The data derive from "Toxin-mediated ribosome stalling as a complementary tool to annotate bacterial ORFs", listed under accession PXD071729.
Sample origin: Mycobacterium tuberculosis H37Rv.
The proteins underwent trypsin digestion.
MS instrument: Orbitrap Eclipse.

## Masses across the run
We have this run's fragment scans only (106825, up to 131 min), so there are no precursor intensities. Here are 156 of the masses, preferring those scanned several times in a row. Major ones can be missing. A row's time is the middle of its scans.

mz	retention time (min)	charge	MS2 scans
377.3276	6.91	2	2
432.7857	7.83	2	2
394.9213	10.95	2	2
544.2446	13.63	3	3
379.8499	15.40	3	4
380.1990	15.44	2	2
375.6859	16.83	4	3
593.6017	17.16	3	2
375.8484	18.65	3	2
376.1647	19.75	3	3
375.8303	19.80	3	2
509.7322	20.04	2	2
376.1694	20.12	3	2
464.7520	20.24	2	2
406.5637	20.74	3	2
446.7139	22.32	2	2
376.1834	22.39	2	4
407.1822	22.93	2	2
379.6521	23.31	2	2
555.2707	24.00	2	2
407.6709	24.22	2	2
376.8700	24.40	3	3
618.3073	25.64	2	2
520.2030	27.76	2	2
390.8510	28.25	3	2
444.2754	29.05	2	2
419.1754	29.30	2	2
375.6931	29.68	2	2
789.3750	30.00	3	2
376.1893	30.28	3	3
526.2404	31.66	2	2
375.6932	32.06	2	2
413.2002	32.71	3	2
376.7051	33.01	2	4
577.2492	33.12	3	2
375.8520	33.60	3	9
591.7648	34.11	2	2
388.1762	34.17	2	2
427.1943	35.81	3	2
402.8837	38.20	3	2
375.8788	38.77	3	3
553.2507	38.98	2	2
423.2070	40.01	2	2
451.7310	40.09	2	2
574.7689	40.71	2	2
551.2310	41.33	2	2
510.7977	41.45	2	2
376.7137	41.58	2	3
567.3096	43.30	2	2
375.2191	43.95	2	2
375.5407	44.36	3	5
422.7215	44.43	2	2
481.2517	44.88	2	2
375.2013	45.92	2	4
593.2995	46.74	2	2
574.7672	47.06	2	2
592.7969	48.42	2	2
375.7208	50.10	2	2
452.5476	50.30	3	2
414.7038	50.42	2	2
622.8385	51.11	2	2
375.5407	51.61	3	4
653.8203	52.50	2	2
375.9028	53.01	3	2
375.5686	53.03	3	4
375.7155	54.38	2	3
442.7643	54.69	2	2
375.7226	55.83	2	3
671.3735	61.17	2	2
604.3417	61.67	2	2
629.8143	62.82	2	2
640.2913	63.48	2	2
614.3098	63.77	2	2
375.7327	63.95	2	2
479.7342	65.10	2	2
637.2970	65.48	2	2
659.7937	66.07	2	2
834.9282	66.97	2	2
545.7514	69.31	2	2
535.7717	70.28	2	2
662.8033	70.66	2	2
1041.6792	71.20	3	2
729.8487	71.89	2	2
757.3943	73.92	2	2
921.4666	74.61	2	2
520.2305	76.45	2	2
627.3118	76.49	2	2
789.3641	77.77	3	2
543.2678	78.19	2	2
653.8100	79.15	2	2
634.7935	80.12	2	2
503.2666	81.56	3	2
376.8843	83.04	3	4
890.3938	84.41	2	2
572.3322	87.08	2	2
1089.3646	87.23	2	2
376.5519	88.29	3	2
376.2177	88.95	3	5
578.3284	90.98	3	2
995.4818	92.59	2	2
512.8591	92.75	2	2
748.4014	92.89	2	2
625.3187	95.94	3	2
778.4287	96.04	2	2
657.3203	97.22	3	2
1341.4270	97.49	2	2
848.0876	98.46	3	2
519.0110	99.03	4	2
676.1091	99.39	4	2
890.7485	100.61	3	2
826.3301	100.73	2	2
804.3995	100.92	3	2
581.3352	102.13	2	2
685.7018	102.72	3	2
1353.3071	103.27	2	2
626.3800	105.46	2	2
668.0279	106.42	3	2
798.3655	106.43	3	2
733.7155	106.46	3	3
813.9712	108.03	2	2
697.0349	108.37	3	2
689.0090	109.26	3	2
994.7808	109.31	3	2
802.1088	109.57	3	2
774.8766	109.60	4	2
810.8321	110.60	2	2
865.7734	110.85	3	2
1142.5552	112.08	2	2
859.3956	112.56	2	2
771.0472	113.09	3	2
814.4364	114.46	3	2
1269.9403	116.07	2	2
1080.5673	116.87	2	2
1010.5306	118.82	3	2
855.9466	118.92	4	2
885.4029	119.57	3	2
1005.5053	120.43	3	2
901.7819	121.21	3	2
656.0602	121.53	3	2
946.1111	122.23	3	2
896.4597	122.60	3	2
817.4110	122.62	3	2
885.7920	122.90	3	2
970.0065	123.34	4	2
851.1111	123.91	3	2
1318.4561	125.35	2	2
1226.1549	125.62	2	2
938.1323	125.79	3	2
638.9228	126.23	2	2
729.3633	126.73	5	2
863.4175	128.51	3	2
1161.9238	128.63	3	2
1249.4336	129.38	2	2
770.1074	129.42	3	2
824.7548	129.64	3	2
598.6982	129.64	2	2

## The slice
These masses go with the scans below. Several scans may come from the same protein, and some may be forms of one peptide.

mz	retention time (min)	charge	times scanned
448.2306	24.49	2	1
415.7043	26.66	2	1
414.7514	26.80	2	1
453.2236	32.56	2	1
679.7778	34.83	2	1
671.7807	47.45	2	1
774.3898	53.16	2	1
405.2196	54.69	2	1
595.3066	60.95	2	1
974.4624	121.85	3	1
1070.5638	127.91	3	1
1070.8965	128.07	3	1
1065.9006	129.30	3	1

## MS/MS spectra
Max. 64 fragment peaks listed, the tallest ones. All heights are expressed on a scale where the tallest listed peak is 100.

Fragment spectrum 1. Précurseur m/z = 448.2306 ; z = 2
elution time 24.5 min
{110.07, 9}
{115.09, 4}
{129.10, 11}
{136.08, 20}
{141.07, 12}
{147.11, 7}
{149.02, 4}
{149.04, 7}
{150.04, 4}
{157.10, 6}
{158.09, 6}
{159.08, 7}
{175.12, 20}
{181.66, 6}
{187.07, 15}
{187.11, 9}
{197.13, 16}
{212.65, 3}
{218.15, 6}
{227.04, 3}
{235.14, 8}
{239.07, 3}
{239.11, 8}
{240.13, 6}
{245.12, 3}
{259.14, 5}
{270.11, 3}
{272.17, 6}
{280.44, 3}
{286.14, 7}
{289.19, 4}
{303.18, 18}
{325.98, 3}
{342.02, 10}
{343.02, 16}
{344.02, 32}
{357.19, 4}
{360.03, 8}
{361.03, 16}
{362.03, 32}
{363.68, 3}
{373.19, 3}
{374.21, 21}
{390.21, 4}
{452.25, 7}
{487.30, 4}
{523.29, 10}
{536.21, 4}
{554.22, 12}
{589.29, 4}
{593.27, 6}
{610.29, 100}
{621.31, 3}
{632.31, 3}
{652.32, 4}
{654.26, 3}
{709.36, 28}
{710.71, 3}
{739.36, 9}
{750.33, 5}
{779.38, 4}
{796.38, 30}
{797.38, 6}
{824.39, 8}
Candidates, best first:
  VGSEAYAAK (almost certain, 99%)
Protein: Calcium-transporting ATPase CtpE (ctpE, P9WPT1)
Ions assigned:
{110.07, 9} [unknown]
{115.09, 4} [unknown]
{129.10, 11} [a2]
{136.08, 20} [Y immonium]
{141.07, 12} [unknown]
{147.11, 7} [y1]
{149.02, 4} [unknown]
{149.04, 7} [unknown]
{150.04, 4} [unknown]
{157.10, 6} [b2]
{158.09, 6} [unknown]
{159.08, 7} [unknown]
{175.12, 20} [unknown]
{181.66, 6} [unknown]
{187.07, 15} [unknown]
{187.11, 9} [unknown]
{197.13, 16} [unknown]
{212.65, 3} [unknown]
{218.15, 6} [y2]
{227.04, 3} [unknown]
{235.14, 8} [unknown]
{239.07, 3} [unknown]
{239.11, 8} [unknown]
{240.13, 6} [unknown]
{245.12, 3} [unknown]
{259.14, 5} [unknown]
{270.11, 3} [unknown]
{272.17, 6} [unknown]
{280.44, 3} [unknown]
{286.14, 7} [unknown]
{289.19, 4} [y3]
{303.18, 18} [unknown]
{325.98, 3} [unknown]
{342.02, 10} [unknown]
{343.02, 16} [unknown]
{344.02, 32} [unknown]
{357.19, 4} [unknown]
{360.03, 8} [unknown]
{361.03, 16} [unknown]
{362.03, 32} [unknown]
{363.68, 3} [unknown]
{373.19, 3} [unknown]
{374.21, 21} [unknown]
{390.21, 4} [unknown]
{452.25, 7} [y4]
{487.30, 4} [unknown]
{523.29, 10} [y5]
{536.21, 4} [unknown]
{554.22, 12} [unknown]
{589.29, 4} [unknown]
{593.27, 6} [unknown]
{610.29, 100} [unknown]
{621.31, 3} [unknown]
{632.31, 3} [unknown]
{652.32, 4} [unknown]
{654.26, 3} [unknown]
{709.36, 28} [unknown]
{710.71, 3} [unknown]
{739.36, 9} [y7]
{750.33, 5} [unknown]
{779.38, 4} [unknown]
{796.38, 30} [y8]
{797.38, 6} [unknown]
{824.39, 8} [unknown]
Apparently also in the isolation window: ADVYGNTR/2 at m/z 448.22, with 175.12 [y1], 187.07 [b2], 286.14 [b3], 610.29 [y5], 709.36 [y6], 824.39 [y7]

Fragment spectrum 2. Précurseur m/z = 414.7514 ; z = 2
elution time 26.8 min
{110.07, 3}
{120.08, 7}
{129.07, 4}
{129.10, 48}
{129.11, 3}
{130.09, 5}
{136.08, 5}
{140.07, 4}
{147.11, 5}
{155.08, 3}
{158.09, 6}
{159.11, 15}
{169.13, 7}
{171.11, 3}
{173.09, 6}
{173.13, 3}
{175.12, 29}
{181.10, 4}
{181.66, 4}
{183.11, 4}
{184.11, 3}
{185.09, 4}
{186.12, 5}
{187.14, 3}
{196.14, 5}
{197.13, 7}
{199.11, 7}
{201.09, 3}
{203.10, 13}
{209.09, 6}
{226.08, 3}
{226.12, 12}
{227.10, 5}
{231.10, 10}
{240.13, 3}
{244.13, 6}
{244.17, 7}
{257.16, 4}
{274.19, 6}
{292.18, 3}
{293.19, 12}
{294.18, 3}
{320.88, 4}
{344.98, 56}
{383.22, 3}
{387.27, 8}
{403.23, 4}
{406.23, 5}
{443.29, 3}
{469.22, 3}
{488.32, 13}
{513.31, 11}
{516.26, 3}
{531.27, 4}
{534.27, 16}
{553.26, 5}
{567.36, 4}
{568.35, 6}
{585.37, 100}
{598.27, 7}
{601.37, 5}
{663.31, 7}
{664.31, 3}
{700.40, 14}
Candidates, best first:
  KDPTIVR (almost certain, 99%)
Protein: Possible lipoprotein peptidase LpqM (lpqM, P96265)
Ions assigned:
{110.07, 3} [unknown]
{120.08, 7} [unknown]
{129.07, 4} [unknown]
{129.10, 48} [unknown]
{129.11, 3} [R immonium]
{130.09, 5} [unknown]
{136.08, 5} [unknown]
{140.07, 4} [unknown]
{147.11, 5} [unknown]
{155.08, 3} [unknown]
{158.09, 6} [y1-NH3]
{159.11, 15} [unknown]
{169.13, 7} [unknown]
{171.11, 3} [unknown]
{173.09, 6} [unknown]
{173.13, 3} [unknown]
{175.12, 29} [y1]
{181.10, 4} [unknown]
{181.66, 4} [unknown]
{183.11, 4} [unknown]
{184.11, 3} [unknown]
{185.09, 4} [unknown]
{186.12, 5} [unknown]
{187.14, 3} [unknown]
{196.14, 5} [unknown]
{197.13, 7} [unknown]
{199.11, 7} [unknown]
{201.09, 3} [unknown]
{203.10, 13} [unknown]
{209.09, 6} [unknown]
{226.08, 3} [unknown]
{226.12, 12} [b2-H2O]
{227.10, 5} [b2-NH3]
{231.10, 10} [unknown]
{240.13, 3} [unknown]
{244.13, 6} [b2]
{244.17, 7} [unknown]
{257.16, 4} [y2-NH3]
{274.19, 6} [y2]
{292.18, 3} [unknown]
{293.19, 12} [y5^2]
{294.18, 3} [unknown]
{320.88, 4} [unknown]
{344.98, 56} [unknown]
{383.22, 3} [unknown]
{387.27, 8} [y3]
{403.23, 4} [unknown]
{406.23, 5} [parent-NH3^2]
{443.29, 3} [unknown]
{469.22, 3} [unknown]
{488.32, 13} [y4]
{513.31, 11} [unknown]
{516.26, 3} [unknown]
{531.27, 4} [unknown]
{534.27, 16} [unknown]
{553.26, 5} [unknown]
{567.36, 4} [y5-H2O]
{568.35, 6} [y5-NH3]
{585.37, 100} [y5]
{598.27, 7} [unknown]
{601.37, 5} [unknown]
{663.31, 7} [unknown]
{664.31, 3} [unknown]
{700.40, 14} [y6]

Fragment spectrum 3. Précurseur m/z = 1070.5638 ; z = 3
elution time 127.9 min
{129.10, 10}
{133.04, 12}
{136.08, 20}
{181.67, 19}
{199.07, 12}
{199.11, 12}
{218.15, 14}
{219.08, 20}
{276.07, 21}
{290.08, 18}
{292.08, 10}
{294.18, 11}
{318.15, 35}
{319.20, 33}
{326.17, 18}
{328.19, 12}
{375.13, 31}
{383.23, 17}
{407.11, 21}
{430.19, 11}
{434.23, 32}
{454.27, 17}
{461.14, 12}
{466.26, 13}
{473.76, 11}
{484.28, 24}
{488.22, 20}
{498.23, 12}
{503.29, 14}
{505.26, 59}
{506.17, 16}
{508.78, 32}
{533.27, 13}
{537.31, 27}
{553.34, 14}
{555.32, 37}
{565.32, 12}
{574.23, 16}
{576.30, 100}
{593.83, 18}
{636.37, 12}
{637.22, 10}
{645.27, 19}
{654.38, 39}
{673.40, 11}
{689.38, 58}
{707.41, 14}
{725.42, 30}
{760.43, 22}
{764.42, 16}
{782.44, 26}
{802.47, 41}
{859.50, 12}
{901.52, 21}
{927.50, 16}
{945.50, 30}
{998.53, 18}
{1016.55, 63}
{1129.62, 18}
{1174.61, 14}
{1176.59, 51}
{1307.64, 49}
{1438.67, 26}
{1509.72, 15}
Candidates, best first:
  M[+15.9949]AVPIDLPSGQQLVLTAGDLDEAVSGLLTNR (about even, 60%)
  something else (about even, 40%)
Protein: Possible lipoprotein peptidase LpqM (lpqM, P96265), if the peptide is right
Ions assigned:
{129.10, 10} [unknown]
{133.04, 12} [unknown]
{136.08, 20} [unknown]
{181.67, 19} [unknown]
{199.07, 12} [unknown]
{199.11, 12} [unknown]
{218.15, 14} [unknown]
{219.08, 20} [b2]
{276.07, 21} [unknown]
{290.08, 18} [unknown]
{292.08, 10} [unknown]
{294.18, 11} [unknown]
{318.15, 35} [b3]
{319.20, 33} [unknown]
{326.17, 18} [unknown]
{328.19, 12} [unknown]
{375.13, 31} [unknown]
{383.23, 17} [unknown]
{407.11, 21} [unknown]
{430.19, 11} [unknown]
{434.23, 32} [unknown]
{454.27, 17} [unknown]
{461.14, 12} [unknown]
{466.26, 13} [unknown]
{473.76, 11} [unknown]
{484.28, 24} [unknown]
{488.22, 20} [unknown]
{498.23, 12} [unknown]
{503.29, 14} [y4]
{505.26, 59} [unknown]
{506.17, 16} [unknown]
{508.78, 32} [unknown]
{533.27, 13} [unknown]
{537.31, 27} [unknown]
{553.34, 14} [unknown]
{555.32, 37} [unknown]
{565.32, 12} [unknown]
{574.23, 16} [unknown]
{576.30, 100} [unknown]
{593.83, 18} [unknown]
{636.37, 12} [unknown]
{637.22, 10} [unknown]
{645.27, 19} [unknown]
{654.38, 39} [unknown]
{673.40, 11} [y6]
{689.38, 58} [unknown]
{707.41, 14} [unknown]
{725.42, 30} [unknown]
{760.43, 22} [y7]
{764.42, 16} [unknown]
{782.44, 26} [unknown]
{802.47, 41} [unknown]
{859.50, 12} [y8]
{901.52, 21} [unknown]
{927.50, 16} [unknown]
{945.50, 30} [unknown]
{998.53, 18} [unknown]
{1016.55, 63} [unknown]
{1129.62, 18} [unknown]
{1174.61, 14} [y11]
{1176.59, 51} [unknown]
{1307.64, 49} [unknown]
{1438.67, 26} [unknown]
{1509.72, 15} [unknown]
Apparently also in the isolation window: TPTIAAVAGYALGGGC[+57.0215]ELAMMC[+57.0215]DVLIAADTAK/3 at m/z 1071.19, with 199.11 [b2], 218.15 [y2], 319.20 [y3], 434.23 [y4], 484.28 [b5], 505.26 [y5], 555.32 [b6], 576.30 [y6], 654.38 [b7], 689.38 [y7], 725.42 [b8], 782.44 [b9], 802.47 [y8], 945.50 [b10], 1016.55 [b11], 1129.62 [b12], 1176.59 [y11], 1307.64 [y12], 1438.67 [y13]

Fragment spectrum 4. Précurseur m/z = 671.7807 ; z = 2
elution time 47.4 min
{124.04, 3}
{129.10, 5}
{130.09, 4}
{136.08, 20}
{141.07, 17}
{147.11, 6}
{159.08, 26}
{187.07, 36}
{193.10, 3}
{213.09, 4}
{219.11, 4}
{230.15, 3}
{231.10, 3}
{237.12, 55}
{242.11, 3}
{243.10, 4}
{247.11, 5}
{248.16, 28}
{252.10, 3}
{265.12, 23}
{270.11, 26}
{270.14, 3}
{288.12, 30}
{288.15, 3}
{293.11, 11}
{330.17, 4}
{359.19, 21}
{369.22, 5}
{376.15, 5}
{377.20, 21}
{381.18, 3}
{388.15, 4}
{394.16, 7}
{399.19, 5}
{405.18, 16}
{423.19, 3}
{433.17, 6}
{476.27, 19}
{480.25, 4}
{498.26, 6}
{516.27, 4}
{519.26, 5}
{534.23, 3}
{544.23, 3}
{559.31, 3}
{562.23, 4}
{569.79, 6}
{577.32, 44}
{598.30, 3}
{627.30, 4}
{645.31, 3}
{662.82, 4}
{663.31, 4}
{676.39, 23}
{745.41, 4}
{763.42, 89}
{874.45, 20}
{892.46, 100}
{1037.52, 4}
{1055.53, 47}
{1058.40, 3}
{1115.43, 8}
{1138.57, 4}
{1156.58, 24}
Candidates, best first:
  AGVGGDMDAC[+57.0215]YAR (about even, 60%)
  something else (about even, 40%)
Protein: Possible lipoprotein peptidase LpqM (lpqM, P96265), if the peptide is right
Ions assigned:
{124.04, 3} [unknown]
{129.10, 5} [unknown]
{130.09, 4} [unknown]
{136.08, 20} [Y immonium]
{141.07, 17} [unknown]
{147.11, 6} [unknown]
{159.08, 26} [unknown]
{187.07, 36} [unknown]
{193.10, 3} [unknown]
{213.09, 4} [unknown]
{219.11, 4} [unknown]
{230.15, 3} [unknown]
{231.10, 3} [unknown]
{237.12, 55} [unknown]
{242.11, 3} [unknown]
{243.10, 4} [unknown]
{247.11, 5} [unknown]
{248.16, 28} [unknown]
{252.10, 3} [unknown]
{265.12, 23} [unknown]
{270.11, 26} [unknown]
{270.14, 3} [unknown]
{288.12, 30} [unknown]
{288.15, 3} [unknown]
{293.11, 11} [unknown]
{330.17, 4} [unknown]
{359.19, 21} [unknown]
{369.22, 5} [unknown]
{376.15, 5} [unknown]
{377.20, 21} [unknown]
{381.18, 3} [unknown]
{388.15, 4} [unknown]
{394.16, 7} [unknown]
{399.19, 5} [unknown]
{405.18, 16} [unknown]
{423.19, 3} [unknown]
{433.17, 6} [unknown]
{476.27, 19} [unknown]
{480.25, 4} [unknown]
{498.26, 6} [unknown]
{516.27, 4} [unknown]
{519.26, 5} [unknown]
{534.23, 3} [unknown]
{544.23, 3} [unknown]
{559.31, 3} [unknown]
{562.23, 4} [unknown]
{569.79, 6} [unknown]
{577.32, 44} [unknown]
{598.30, 3} [unknown]
{627.30, 4} [unknown]
{645.31, 3} [unknown]
{662.82, 4} [unknown]
{663.31, 4} [unknown]
{676.39, 23} [unknown]
{745.41, 4} [unknown]
{763.42, 89} [unknown]
{874.45, 20} [unknown]
{892.46, 100} [unknown]
{1037.52, 4} [unknown]
{1055.53, 47} [unknown]
{1058.40, 3} [y9]
{1115.43, 8} [y10]
{1138.57, 4} [unknown]
{1156.58, 24} [unknown]
Apparently also in the isolation window: GETYESVTVETK/2 at m/z 671.82, with 147.11 [y1], 187.07 [b2], 248.16 [y2], 288.12 [b3], 377.20 [y3], 476.27 [y4], 577.32 [y5], 676.39 [y6], 763.42 [y7], 892.46 [y8], 1055.53 [y9], 1156.58 [y10]

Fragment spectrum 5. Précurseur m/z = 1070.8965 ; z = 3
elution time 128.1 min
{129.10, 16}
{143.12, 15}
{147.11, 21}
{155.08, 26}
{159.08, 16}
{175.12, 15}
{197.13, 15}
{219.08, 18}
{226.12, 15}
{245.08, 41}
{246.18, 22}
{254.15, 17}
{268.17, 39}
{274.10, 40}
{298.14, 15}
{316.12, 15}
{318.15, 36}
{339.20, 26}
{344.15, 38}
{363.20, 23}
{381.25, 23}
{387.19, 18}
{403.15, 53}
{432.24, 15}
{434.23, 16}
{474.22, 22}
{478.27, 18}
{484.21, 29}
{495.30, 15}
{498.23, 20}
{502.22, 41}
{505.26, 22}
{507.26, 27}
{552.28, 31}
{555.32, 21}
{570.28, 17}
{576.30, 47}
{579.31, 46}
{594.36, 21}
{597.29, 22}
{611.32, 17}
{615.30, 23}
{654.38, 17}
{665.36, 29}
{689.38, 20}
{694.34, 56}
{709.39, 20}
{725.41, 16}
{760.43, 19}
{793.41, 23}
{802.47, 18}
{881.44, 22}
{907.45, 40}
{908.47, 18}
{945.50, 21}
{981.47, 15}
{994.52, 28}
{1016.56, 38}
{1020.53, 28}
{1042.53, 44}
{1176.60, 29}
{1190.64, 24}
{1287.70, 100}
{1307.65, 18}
Candidates, best first: no confident match

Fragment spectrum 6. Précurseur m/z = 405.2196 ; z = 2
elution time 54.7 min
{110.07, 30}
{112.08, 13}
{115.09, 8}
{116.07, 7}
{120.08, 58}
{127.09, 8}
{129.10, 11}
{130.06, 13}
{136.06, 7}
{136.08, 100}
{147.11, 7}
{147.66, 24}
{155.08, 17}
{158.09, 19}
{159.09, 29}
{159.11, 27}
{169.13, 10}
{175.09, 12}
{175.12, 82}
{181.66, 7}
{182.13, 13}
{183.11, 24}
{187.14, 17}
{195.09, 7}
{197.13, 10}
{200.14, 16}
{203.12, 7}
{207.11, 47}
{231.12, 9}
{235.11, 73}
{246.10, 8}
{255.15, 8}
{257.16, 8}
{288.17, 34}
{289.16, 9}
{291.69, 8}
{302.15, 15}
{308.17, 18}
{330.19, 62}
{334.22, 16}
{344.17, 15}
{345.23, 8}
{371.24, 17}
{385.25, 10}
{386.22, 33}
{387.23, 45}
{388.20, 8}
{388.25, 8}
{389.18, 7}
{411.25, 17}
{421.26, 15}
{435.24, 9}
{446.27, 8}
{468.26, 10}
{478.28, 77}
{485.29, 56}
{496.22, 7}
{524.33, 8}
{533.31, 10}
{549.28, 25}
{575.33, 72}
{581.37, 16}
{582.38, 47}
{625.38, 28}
Candidates, best first:
  AYPGFVR (highly likely, 90%)
Protein: Calcium-transporting ATPase CtpE (ctpE, P9WPT1)
Ions assigned:
{110.07, 30} [unknown]
{112.08, 13} [unknown]
{115.09, 8} [unknown]
{116.07, 7} [unknown]
{120.08, 58} [F immonium]
{127.09, 8} [PG-CO internal]
{129.10, 11} [unknown]
{130.06, 13} [unknown]
{136.06, 7} [unknown]
{136.08, 100} [Y immonium]
{147.11, 7} [unknown]
{147.66, 24} [unknown]
{155.08, 17} [PG internal]
{158.09, 19} [y1-NH3]
{159.09, 29} [unknown]
{159.11, 27} [unknown]
{169.13, 10} [unknown]
{175.09, 12} [unknown]
{175.12, 82} [y1]
{181.66, 7} [unknown]
{182.13, 13} [unknown]
{183.11, 24} [unknown]
{187.14, 17} [unknown]
{195.09, 7} [unknown]
{197.13, 10} [unknown]
{200.14, 16} [unknown]
{203.12, 7} [unknown]
{207.11, 47} [a2]
{231.12, 9} [unknown]
{235.11, 73} [b2]
{246.10, 8} [unknown]
{255.15, 8} [unknown]
{257.16, 8} [y2-NH3]
{288.17, 34} [y5^2]
{289.16, 9} [unknown]
{291.69, 8} [unknown]
{302.15, 15} [PGF internal]
{308.17, 18} [unknown]
{330.19, 62} [unknown]
{334.22, 16} [unknown]
{344.17, 15} [unknown]
{345.23, 8} [unknown]
{371.24, 17} [unknown]
{385.25, 10} [unknown]
{386.22, 33} [unknown]
{387.23, 45} [unknown]
{388.20, 8} [unknown]
{388.25, 8} [unknown]
{389.18, 7} [unknown]
{411.25, 17} [unknown]
{421.26, 15} [y3]
{435.24, 9} [unknown]
{446.27, 8} [unknown]
{468.26, 10} [unknown]
{478.28, 77} [y4]
{485.29, 56} [unknown]
{496.22, 7} [unknown]
{524.33, 8} [unknown]
{533.31, 10} [unknown]
{549.28, 25} [unknown]
{575.33, 72} [y5]
{581.37, 16} [unknown]
{582.38, 47} [unknown]
{625.38, 28} [unknown]
Apparently also in the isolation window: HGETAWSTLGR/3 at m/z 405.54, with 195.09 [b2], 345.23 [y3], 446.27 [y4], 496.22 [b5], 533.31 [y5]

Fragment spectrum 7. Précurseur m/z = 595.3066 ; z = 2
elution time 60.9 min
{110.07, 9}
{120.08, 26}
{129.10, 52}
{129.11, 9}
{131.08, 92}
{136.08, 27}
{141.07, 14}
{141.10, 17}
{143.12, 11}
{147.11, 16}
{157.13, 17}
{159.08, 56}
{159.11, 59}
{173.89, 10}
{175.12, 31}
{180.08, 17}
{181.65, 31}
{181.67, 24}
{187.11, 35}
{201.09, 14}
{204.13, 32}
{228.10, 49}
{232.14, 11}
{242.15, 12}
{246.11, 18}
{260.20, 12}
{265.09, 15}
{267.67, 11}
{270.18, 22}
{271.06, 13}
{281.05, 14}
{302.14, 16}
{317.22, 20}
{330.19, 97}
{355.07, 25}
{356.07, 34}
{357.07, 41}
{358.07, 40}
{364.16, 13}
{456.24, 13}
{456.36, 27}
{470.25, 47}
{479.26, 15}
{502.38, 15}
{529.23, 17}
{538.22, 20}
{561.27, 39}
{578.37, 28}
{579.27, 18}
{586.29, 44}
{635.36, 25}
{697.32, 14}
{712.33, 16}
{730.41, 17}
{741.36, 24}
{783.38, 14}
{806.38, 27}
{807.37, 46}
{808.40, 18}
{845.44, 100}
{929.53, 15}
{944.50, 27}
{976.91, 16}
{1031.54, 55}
Candidates, best first:
  SASVDDANLLKG (almost certain, 99%)
Protein: NADH-quinone oxidoreductase subunit K (nuoK, P9WIX3)
Ions assigned:
{110.07, 9} [unknown]
{120.08, 26} [unknown]
{129.10, 52} [unknown]
{129.11, 9} [unknown]
{131.08, 92} [a2]
{136.08, 27} [unknown]
{141.07, 14} [b2-H2O]
{141.10, 17} [unknown]
{143.12, 11} [unknown]
{147.11, 16} [unknown]
{157.13, 17} [unknown]
{159.08, 56} [b2]
{159.11, 59} [unknown]
{173.89, 10} [unknown]
{175.12, 31} [unknown]
{180.08, 17} [unknown]
{181.65, 31} [unknown]
{181.67, 24} [unknown]
{187.11, 35} [y2-NH3]
{201.09, 14} [unknown]
{204.13, 32} [y2]
{228.10, 49} [b3-H2O]
{232.14, 11} [unknown]
{242.15, 12} [unknown]
{246.11, 18} [b3]
{260.20, 12} [unknown]
{265.09, 15} [unknown]
{267.67, 11} [unknown]
{270.18, 22} [unknown]
{271.06, 13} [unknown]
{281.05, 14} [unknown]
{302.14, 16} [SVD internal]
{317.22, 20} [y3]
{330.19, 97} [unknown]
{355.07, 25} [unknown]
{356.07, 34} [unknown]
{357.07, 41} [unknown]
{358.07, 40} [unknown]
{364.16, 13} [unknown]
{456.24, 13} [unknown]
{456.36, 27} [unknown]
{470.25, 47} [unknown]
{479.26, 15} [unknown]
{502.38, 15} [unknown]
{529.23, 17} [unknown]
{538.22, 20} [unknown]
{561.27, 39} [unknown]
{578.37, 28} [unknown]
{579.27, 18} [unknown]
{586.29, 44} [parent-H2O^2]
{635.36, 25} [unknown]
{697.32, 14} [unknown]
{712.33, 16} [unknown]
{730.41, 17} [y7]
{741.36, 24} [unknown]
{783.38, 14} [unknown]
{806.38, 27} [unknown]
{807.37, 46} [unknown]
{808.40, 18} [unknown]
{845.44, 100} [y8]
{929.53, 15} [unknown]
{944.50, 27} [y9]
{976.91, 16} [unknown]
{1031.54, 55} [y10]

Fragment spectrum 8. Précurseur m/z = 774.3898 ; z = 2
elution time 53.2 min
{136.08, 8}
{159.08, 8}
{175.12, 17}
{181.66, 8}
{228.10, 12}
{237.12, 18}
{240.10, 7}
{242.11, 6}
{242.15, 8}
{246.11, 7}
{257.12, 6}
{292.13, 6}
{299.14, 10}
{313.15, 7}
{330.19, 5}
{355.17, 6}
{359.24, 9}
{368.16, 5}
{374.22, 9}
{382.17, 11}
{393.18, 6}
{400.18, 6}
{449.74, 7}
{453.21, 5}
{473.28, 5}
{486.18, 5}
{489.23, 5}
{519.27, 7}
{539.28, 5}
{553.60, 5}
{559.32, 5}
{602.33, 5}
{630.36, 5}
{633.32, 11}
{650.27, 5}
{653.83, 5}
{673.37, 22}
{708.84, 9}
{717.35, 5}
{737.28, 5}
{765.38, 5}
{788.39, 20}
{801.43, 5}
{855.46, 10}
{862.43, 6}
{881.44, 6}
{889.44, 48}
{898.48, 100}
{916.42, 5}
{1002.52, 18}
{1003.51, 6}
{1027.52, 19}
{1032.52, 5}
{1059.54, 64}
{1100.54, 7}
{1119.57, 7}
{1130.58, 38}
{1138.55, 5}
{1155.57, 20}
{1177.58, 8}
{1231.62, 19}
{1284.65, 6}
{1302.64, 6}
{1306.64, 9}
Candidates, best first:
  SASATAGLTDAEVAQR (almost certain, 99%)
Protein: Calcium-transporting ATPase CtpE (ctpE, P9WPT1)
Ions assigned:
{136.08, 8} [unknown]
{159.08, 8} [b2]
{175.12, 17} [y1]
{181.66, 8} [unknown]
{228.10, 12} [b3-H2O]
{237.12, 18} [unknown]
{240.10, 7} [unknown]
{242.11, 6} [unknown]
{242.15, 8} [AGL internal]
{246.11, 7} [b3]
{257.12, 6} [unknown]
{292.13, 6} [unknown]
{299.14, 10} [b4-H2O]
{313.15, 7} [unknown]
{330.19, 5} [unknown]
{355.17, 6} [unknown]
{359.24, 9} [unknown]
{368.16, 5} [unknown]
{374.22, 9} [y3]
{382.17, 11} [unknown]
{393.18, 6} [unknown]
{400.18, 6} [b5-H2O]
{449.74, 7} [unknown]
{453.21, 5} [unknown]
{473.28, 5} [y4]
{486.18, 5} [unknown]
{489.23, 5} [b6]
{519.27, 7} [unknown]
{539.28, 5} [unknown]
{553.60, 5} [unknown]
{559.32, 5} [unknown]
{602.33, 5} [y5]
{630.36, 5} [unknown]
{633.32, 11} [unknown]
{650.27, 5} [unknown]
{653.83, 5} [unknown]
{673.37, 22} [y6]
{708.84, 9} [unknown]
{717.35, 5} [unknown]
{737.28, 5} [unknown]
{765.38, 5} [parent-H2O^2]
{788.39, 20} [y7]
{801.43, 5} [unknown]
{855.46, 10} [unknown]
{862.43, 6} [unknown]
{881.44, 6} [unknown]
{889.44, 48} [y8]
{898.48, 100} [unknown]
{916.42, 5} [unknown]
{1002.52, 18} [y9]
{1003.51, 6} [unknown]
{1027.52, 19} [unknown]
{1032.52, 5} [unknown]
{1059.54, 64} [y10]
{1100.54, 7} [unknown]
{1119.57, 7} [unknown]
{1130.58, 38} [y11]
{1138.55, 5} [unknown]
{1155.57, 20} [unknown]
{1177.58, 8} [unknown]
{1231.62, 19} [y12]
{1284.65, 6} [y13-H2O]
{1302.64, 6} [unknown]
{1306.64, 9} [unknown]

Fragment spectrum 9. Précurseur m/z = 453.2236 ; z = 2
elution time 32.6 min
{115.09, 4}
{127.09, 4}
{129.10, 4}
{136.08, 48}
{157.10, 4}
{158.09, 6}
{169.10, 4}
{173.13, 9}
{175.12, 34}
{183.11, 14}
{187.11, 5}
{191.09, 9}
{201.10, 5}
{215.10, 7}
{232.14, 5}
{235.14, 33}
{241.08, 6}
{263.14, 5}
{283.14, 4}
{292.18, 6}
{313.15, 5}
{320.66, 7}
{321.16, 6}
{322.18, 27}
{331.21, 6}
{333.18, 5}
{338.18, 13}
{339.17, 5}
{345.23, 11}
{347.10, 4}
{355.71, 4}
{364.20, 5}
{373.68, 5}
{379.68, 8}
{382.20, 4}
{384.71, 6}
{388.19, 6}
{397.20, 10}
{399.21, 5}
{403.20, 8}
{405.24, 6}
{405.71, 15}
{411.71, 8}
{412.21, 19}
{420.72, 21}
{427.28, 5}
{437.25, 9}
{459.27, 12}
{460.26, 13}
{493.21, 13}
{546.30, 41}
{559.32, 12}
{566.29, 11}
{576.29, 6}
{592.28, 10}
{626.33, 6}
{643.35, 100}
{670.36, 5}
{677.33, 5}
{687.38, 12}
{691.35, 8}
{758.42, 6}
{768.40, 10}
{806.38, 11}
Candidates, best first:
  VDVVC[+57.0215]ADK (highly likely, 90%)
Protein: Calcium-transporting ATPase CtpE (ctpE, P9WPT1)
Ions assigned:
{115.09, 4} [unknown]
{127.09, 4} [unknown]
{129.10, 4} [y1-H2O]
{136.08, 48} [unknown]
{157.10, 4} [unknown]
{158.09, 6} [unknown]
{169.10, 4} [unknown]
{173.13, 9} [unknown]
{175.12, 34} [unknown]
{183.11, 14} [unknown]
{187.11, 5} [a2]
{191.09, 9} [unknown]
{201.10, 5} [unknown]
{215.10, 7} [b2]
{232.14, 5} [unknown]
{235.14, 33} [unknown]
{241.08, 6} [unknown]
{263.14, 5} [unknown]
{283.14, 4} [unknown]
{292.18, 6} [unknown]
{313.15, 5} [unknown]
{320.66, 7} [unknown]
{321.16, 6} [unknown]
{322.18, 27} [unknown]
{331.21, 6} [unknown]
{333.18, 5} [y3]
{338.18, 13} [unknown]
{339.17, 5} [unknown]
{345.23, 11} [unknown]
{347.10, 4} [unknown]
{355.71, 4} [unknown]
{364.20, 5} [unknown]
{373.68, 5} [unknown]
{379.68, 8} [unknown]
{382.20, 4} [unknown]
{384.71, 6} [unknown]
{388.19, 6} [unknown]
{397.20, 10} [unknown]
{399.21, 5} [unknown]
{403.20, 8} [unknown]
{405.24, 6} [unknown]
{405.71, 15} [unknown]
{411.71, 8} [unknown]
{412.21, 19} [unknown]
{420.72, 21} [unknown]
{427.28, 5} [unknown]
{437.25, 9} [unknown]
{459.27, 12} [unknown]
{460.26, 13} [unknown]
{493.21, 13} [y4]
{546.30, 41} [unknown]
{559.32, 12} [unknown]
{566.29, 11} [unknown]
{576.29, 6} [unknown]
{592.28, 10} [y5]
{626.33, 6} [unknown]
{643.35, 100} [unknown]
{670.36, 5} [unknown]
{677.33, 5} [unknown]
{687.38, 12} [unknown]
{691.35, 8} [y6]
{758.42, 6} [unknown]
{768.40, 10} [unknown]
{806.38, 11} [y7]
Apparently also in the isolation window: VYPSQVGR/2 at m/z 453.25, with 175.12 [y1], 232.14 [y2], 263.14 [b2], 331.21 [y3], 459.27 [y4], 546.30 [y5], 643.35 [y6]

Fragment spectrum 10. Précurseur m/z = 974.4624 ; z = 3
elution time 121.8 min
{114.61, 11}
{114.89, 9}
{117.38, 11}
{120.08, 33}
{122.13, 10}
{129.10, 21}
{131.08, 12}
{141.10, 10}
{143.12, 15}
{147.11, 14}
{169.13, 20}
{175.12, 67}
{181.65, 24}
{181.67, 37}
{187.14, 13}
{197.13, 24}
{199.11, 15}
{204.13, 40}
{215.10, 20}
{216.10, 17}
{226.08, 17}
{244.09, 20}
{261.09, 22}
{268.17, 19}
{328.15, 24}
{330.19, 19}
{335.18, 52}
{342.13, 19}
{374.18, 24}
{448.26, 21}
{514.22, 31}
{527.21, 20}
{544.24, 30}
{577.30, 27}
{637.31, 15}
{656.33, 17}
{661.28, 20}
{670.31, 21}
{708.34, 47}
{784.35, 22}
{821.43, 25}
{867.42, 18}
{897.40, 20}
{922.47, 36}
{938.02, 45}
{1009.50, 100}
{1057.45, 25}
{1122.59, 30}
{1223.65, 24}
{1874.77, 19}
Candidates, best first:
  VDASGNPETGEVGINEETLSTLMELMGK (almost certain, 99%)
Protein: Possible lipoprotein peptidase LpqM (lpqM, P96265)
Ions assigned:
{114.61, 11} [unknown]
{114.89, 9} [unknown]
{117.38, 11} [unknown]
{120.08, 33} [unknown]
{122.13, 10} [unknown]
{129.10, 21} [y1-H2O]
{131.08, 12} [unknown]
{141.10, 10} [unknown]
{143.12, 15} [unknown]
{147.11, 14} [y1]
{169.13, 20} [unknown]
{175.12, 67} [unknown]
{181.65, 24} [unknown]
{181.67, 37} [unknown]
{187.14, 13} [unknown]
{197.13, 24} [unknown]
{199.11, 15} [unknown]
{204.13, 40} [y2]
{215.10, 20} [b2]
{216.10, 17} [ASG internal]
{226.08, 17} [NE-H2O internal]
{244.09, 20} [NE internal]
{261.09, 22} [ME internal]
{268.17, 19} [unknown]
{328.15, 24} [PET internal]
{330.19, 19} [unknown]
{335.18, 52} [y3]
{342.13, 19} [unknown]
{374.18, 24} [LME internal]
{448.26, 21} [y4]
{514.22, 31} [PETGE internal]
{527.21, 20} [b6-NH3]
{544.24, 30} [b6]
{577.30, 27} [y5]
{637.31, 15} [unknown]
{656.33, 17} [unknown]
{661.28, 20} [unknown]
{670.31, 21} [unknown]
{708.34, 47} [y6]
{784.35, 22} [unknown]
{821.43, 25} [y7]
{867.42, 18} [unknown]
{897.40, 20} [unknown]
{922.47, 36} [y8]
{938.02, 45} [unknown]
{1009.50, 100} [y9]
{1057.45, 25} [b11]
{1122.59, 30} [y10]
{1223.65, 24} [y11]
{1874.77, 19} [unknown]

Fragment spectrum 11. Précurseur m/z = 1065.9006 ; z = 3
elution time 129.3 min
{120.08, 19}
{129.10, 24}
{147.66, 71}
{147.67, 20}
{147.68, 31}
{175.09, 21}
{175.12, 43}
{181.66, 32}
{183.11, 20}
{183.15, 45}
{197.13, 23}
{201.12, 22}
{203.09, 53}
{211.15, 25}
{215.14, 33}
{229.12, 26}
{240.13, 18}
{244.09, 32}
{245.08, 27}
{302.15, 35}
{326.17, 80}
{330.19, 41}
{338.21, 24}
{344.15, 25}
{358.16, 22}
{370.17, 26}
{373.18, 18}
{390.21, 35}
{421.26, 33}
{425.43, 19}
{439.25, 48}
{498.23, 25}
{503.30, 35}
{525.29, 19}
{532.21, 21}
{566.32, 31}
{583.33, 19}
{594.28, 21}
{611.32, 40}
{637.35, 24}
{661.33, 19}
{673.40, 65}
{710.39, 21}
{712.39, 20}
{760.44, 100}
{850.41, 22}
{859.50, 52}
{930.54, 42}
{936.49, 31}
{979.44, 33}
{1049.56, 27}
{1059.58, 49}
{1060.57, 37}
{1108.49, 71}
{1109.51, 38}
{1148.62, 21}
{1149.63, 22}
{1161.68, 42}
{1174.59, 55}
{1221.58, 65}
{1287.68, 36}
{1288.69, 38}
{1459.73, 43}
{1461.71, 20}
Candidates, best first:
  MAVPIDLPSGQQLVLTAGDLDEAVSGLLTNR selected as M+2 (highly likely, 90%)
Protein: Possible lipoprotein peptidase LpqM (lpqM, P96265)
Ions assigned:
{120.08, 19} [unknown]
{129.10, 24} [unknown]
{147.66, 71} [unknown]
{147.67, 20} [unknown]
{147.68, 31} [unknown]
{175.09, 21} [a2]
{175.12, 43} [y1]
{181.66, 32} [unknown]
{183.11, 20} [unknown]
{183.15, 45} [unknown]
{197.13, 23} [unknown]
{201.12, 22} [unknown]
{203.09, 53} [b2]
{211.15, 25} [unknown]
{215.14, 33} [unknown]
{229.12, 26} [unknown]
{240.13, 18} [unknown]
{244.09, 32} [AGD internal]
{245.08, 27} [unknown]
{302.15, 35} [b3]
{326.17, 80} [PID internal]
{330.19, 41} [unknown]
{338.21, 24} [unknown]
{344.15, 25} [DLD internal]
{358.16, 22} [LDE internal]
{370.17, 26} [PSGQ internal]
{373.18, 18} [y3-NH3]
{390.21, 35} [y3]
{421.26, 33} [unknown]
{425.43, 19} [unknown]
{439.25, 48} [PIDL internal]
{498.23, 25} [PSGQQ internal]
{503.30, 35} [y4]
{525.29, 19} [unknown]
{532.21, 21} [unknown]
{566.32, 31} [unknown]
{583.33, 19} [unknown]
{594.28, 21} [unknown]
{611.32, 40} [PSGQQL internal]
{637.35, 24} [unknown]
{661.33, 19} [unknown]
{673.40, 65} [y6]
{710.39, 21} [unknown]
{712.39, 20} [unknown]
{760.44, 100} [y7]
{850.41, 22} [unknown]
{859.50, 52} [y8]
{930.54, 42} [y9]
{936.49, 31} [unknown]
{979.44, 33} [unknown]
{1049.56, 27} [unknown]
{1059.58, 49} [y10]
{1060.57, 37} [unknown]
{1108.49, 71} [unknown]
{1109.51, 38} [unknown]
{1148.62, 21} [unknown]
{1149.63, 22} [unknown]
{1161.68, 42} [unknown]
{1174.59, 55} [y11]
{1221.58, 65} [unknown]
{1287.68, 36} [y12]
{1288.69, 38} [y12 isotope]
{1459.73, 43} [y14]
{1461.71, 20} [unknown]

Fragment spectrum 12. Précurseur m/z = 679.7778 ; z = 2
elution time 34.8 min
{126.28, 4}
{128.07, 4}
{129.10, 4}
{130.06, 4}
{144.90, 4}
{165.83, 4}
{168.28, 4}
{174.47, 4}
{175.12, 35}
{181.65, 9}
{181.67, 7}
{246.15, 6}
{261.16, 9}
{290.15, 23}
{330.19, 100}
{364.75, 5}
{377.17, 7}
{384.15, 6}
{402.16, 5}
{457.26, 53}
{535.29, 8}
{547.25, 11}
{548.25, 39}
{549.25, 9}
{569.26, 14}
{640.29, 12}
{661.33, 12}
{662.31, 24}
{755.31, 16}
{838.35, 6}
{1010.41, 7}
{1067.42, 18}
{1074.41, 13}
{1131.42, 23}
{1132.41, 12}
Candidates, best first:
  AGVGGDM[+15.9949]DAC[+57.0215]YAR (almost certain, 99%)
Protein: Possible lipoprotein peptidase LpqM (lpqM, P96265)
Ions assigned:
{126.28, 4} [unknown]
{128.07, 4} [unknown]
{129.10, 4} [unknown]
{130.06, 4} [unknown]
{144.90, 4} [unknown]
{165.83, 4} [unknown]
{168.28, 4} [unknown]
{174.47, 4} [unknown]
{175.12, 35} [y1]
{181.65, 9} [unknown]
{181.67, 7} [unknown]
{246.15, 6} [y2]
{261.16, 9} [unknown]
{290.15, 23} [unknown]
{330.19, 100} [unknown]
{364.75, 5} [unknown]
{377.17, 7} [unknown]
{384.15, 6} [unknown]
{402.16, 5} [unknown]
{457.26, 53} [unknown]
{535.29, 8} [unknown]
{547.25, 11} [unknown]
{548.25, 39} [unknown]
{549.25, 9} [unknown]
{569.26, 14} [y4]
{640.29, 12} [y5]
{661.33, 12} [unknown]
{662.31, 24} [unknown]
{755.31, 16} [y6]
{838.35, 6} [y7-CH4SO]
{1010.41, 7} [unknown]
{1067.42, 18} [y10-CH4SO]
{1074.41, 13} [y9]
{1131.42, 23} [y10]
{1132.41, 12} [unknown]

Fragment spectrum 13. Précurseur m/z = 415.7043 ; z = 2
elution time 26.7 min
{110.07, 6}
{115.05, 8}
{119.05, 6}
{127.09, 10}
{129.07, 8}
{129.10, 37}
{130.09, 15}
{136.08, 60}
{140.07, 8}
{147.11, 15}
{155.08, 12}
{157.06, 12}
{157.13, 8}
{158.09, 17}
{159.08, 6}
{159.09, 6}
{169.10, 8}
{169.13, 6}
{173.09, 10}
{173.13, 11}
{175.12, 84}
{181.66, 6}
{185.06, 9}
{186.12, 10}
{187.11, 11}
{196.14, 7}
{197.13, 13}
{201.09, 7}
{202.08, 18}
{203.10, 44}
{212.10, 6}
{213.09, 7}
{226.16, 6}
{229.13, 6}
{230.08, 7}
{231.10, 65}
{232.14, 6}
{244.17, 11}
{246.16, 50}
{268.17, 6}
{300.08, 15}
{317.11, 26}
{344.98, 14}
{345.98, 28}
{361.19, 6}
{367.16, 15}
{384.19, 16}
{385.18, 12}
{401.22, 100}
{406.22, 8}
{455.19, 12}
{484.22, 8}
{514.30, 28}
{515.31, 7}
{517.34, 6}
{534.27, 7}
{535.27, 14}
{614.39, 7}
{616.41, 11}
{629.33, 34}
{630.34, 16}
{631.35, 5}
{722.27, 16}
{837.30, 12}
Candidates, best first:
  SNDIPER (highly likely, 95%)
Protein: Calcium-transporting ATPase CtpE (ctpE, P9WPT1)
Ions assigned:
{110.07, 6} [unknown]
{115.05, 8} [unknown]
{119.05, 6} [unknown]
{127.09, 10} [unknown]
{129.07, 8} [unknown]
{129.10, 37} [unknown]
{130.09, 15} [unknown]
{136.08, 60} [unknown]
{140.07, 8} [unknown]
{147.11, 15} [unknown]
{155.08, 12} [unknown]
{157.06, 12} [unknown]
{157.13, 8} [unknown]
{158.09, 17} [y1-NH3]
{159.08, 6} [unknown]
{159.09, 6} [unknown]
{169.10, 8} [unknown]
{169.13, 6} [unknown]
{173.09, 10} [unknown]
{173.13, 11} [unknown]
{175.12, 84} [y1]
{181.66, 6} [unknown]
{185.06, 9} [b2-NH3]
{186.12, 10} [unknown]
{187.11, 11} [unknown]
{196.14, 7} [unknown]
{197.13, 13} [unknown]
{201.09, 7} [unknown]
{202.08, 18} [b2]
{203.10, 44} [unknown]
{212.10, 6} [unknown]
{213.09, 7} [unknown]
{226.16, 6} [unknown]
{229.13, 6} [unknown]
{230.08, 7} [unknown]
{231.10, 65} [unknown]
{232.14, 6} [unknown]
{244.17, 11} [unknown]
{246.16, 50} [unknown]
{268.17, 6} [unknown]
{300.08, 15} [b3-NH3]
{317.11, 26} [b3]
{344.98, 14} [unknown]
{345.98, 28} [unknown]
{361.19, 6} [unknown]
{367.16, 15} [unknown]
{384.19, 16} [y3-NH3]
{385.18, 12} [unknown]
{401.22, 100} [y3]
{406.22, 8} [unknown]
{455.19, 12} [unknown]
{484.22, 8} [unknown]
{514.30, 28} [y4]
{515.31, 7} [unknown]
{517.34, 6} [unknown]
{534.27, 7} [unknown]
{535.27, 14} [unknown]
{614.39, 7} [unknown]
{616.41, 11} [unknown]
{629.33, 34} [y5]
{630.34, 16} [unknown]
{631.35, 5} [unknown]
{722.27, 16} [unknown]
{837.30, 12} [unknown]

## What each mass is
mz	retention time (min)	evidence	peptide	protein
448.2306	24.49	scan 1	VGSEAYAAK	ctpE
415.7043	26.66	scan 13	SNDIPER	ctpE
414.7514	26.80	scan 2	KDPTIVR	lpqM
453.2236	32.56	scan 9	VDVVC[+57.0215]ADK	ctpE
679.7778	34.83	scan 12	AGVGGDM[+15.9949]DAC[+57.0215]YAR	lpqM
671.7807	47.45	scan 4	AGVGGDMDAC[+57.0215]YAR (uncertain)	lpqM, if the peptide is right
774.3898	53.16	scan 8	SASATAGLTDAEVAQR	ctpE
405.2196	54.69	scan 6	AYPGFVR	ctpE
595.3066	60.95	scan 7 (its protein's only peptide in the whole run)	SASVDDANLLKG	nuoK (rests on one peptide)
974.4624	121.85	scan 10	VDASGNPETGEVGINEETLSTLMELMGK	lpqM
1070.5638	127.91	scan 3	M[+15.9949]AVPIDLPSGQQLVLTAGDLDEAVSGLLTNR (uncertain)	lpqM, if the peptide is right
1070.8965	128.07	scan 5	not assigned	-
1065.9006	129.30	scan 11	MAVPIDLPSGQQLVLTAGDLDEAVSGLLTNR selected as M+2	lpqM

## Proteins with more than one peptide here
- Scans 1, 6, 8, 9 and 13: 5 peptides of Calcium-transporting ATPase CtpE (ctpE, P9WPT1). These scans cover residues 4-19, 25-31, 185-193, 295-302 and 659-665 of its 797 residues.
- Scans 2, 10, 11 and 12: 4 peptides of Possible lipoprotein peptidase LpqM (lpqM, P96265). These scans cover residues 196-202, 300-327, 430-460 and 483-495 of its 498 residues. Scans 3 and 4 may belong here too.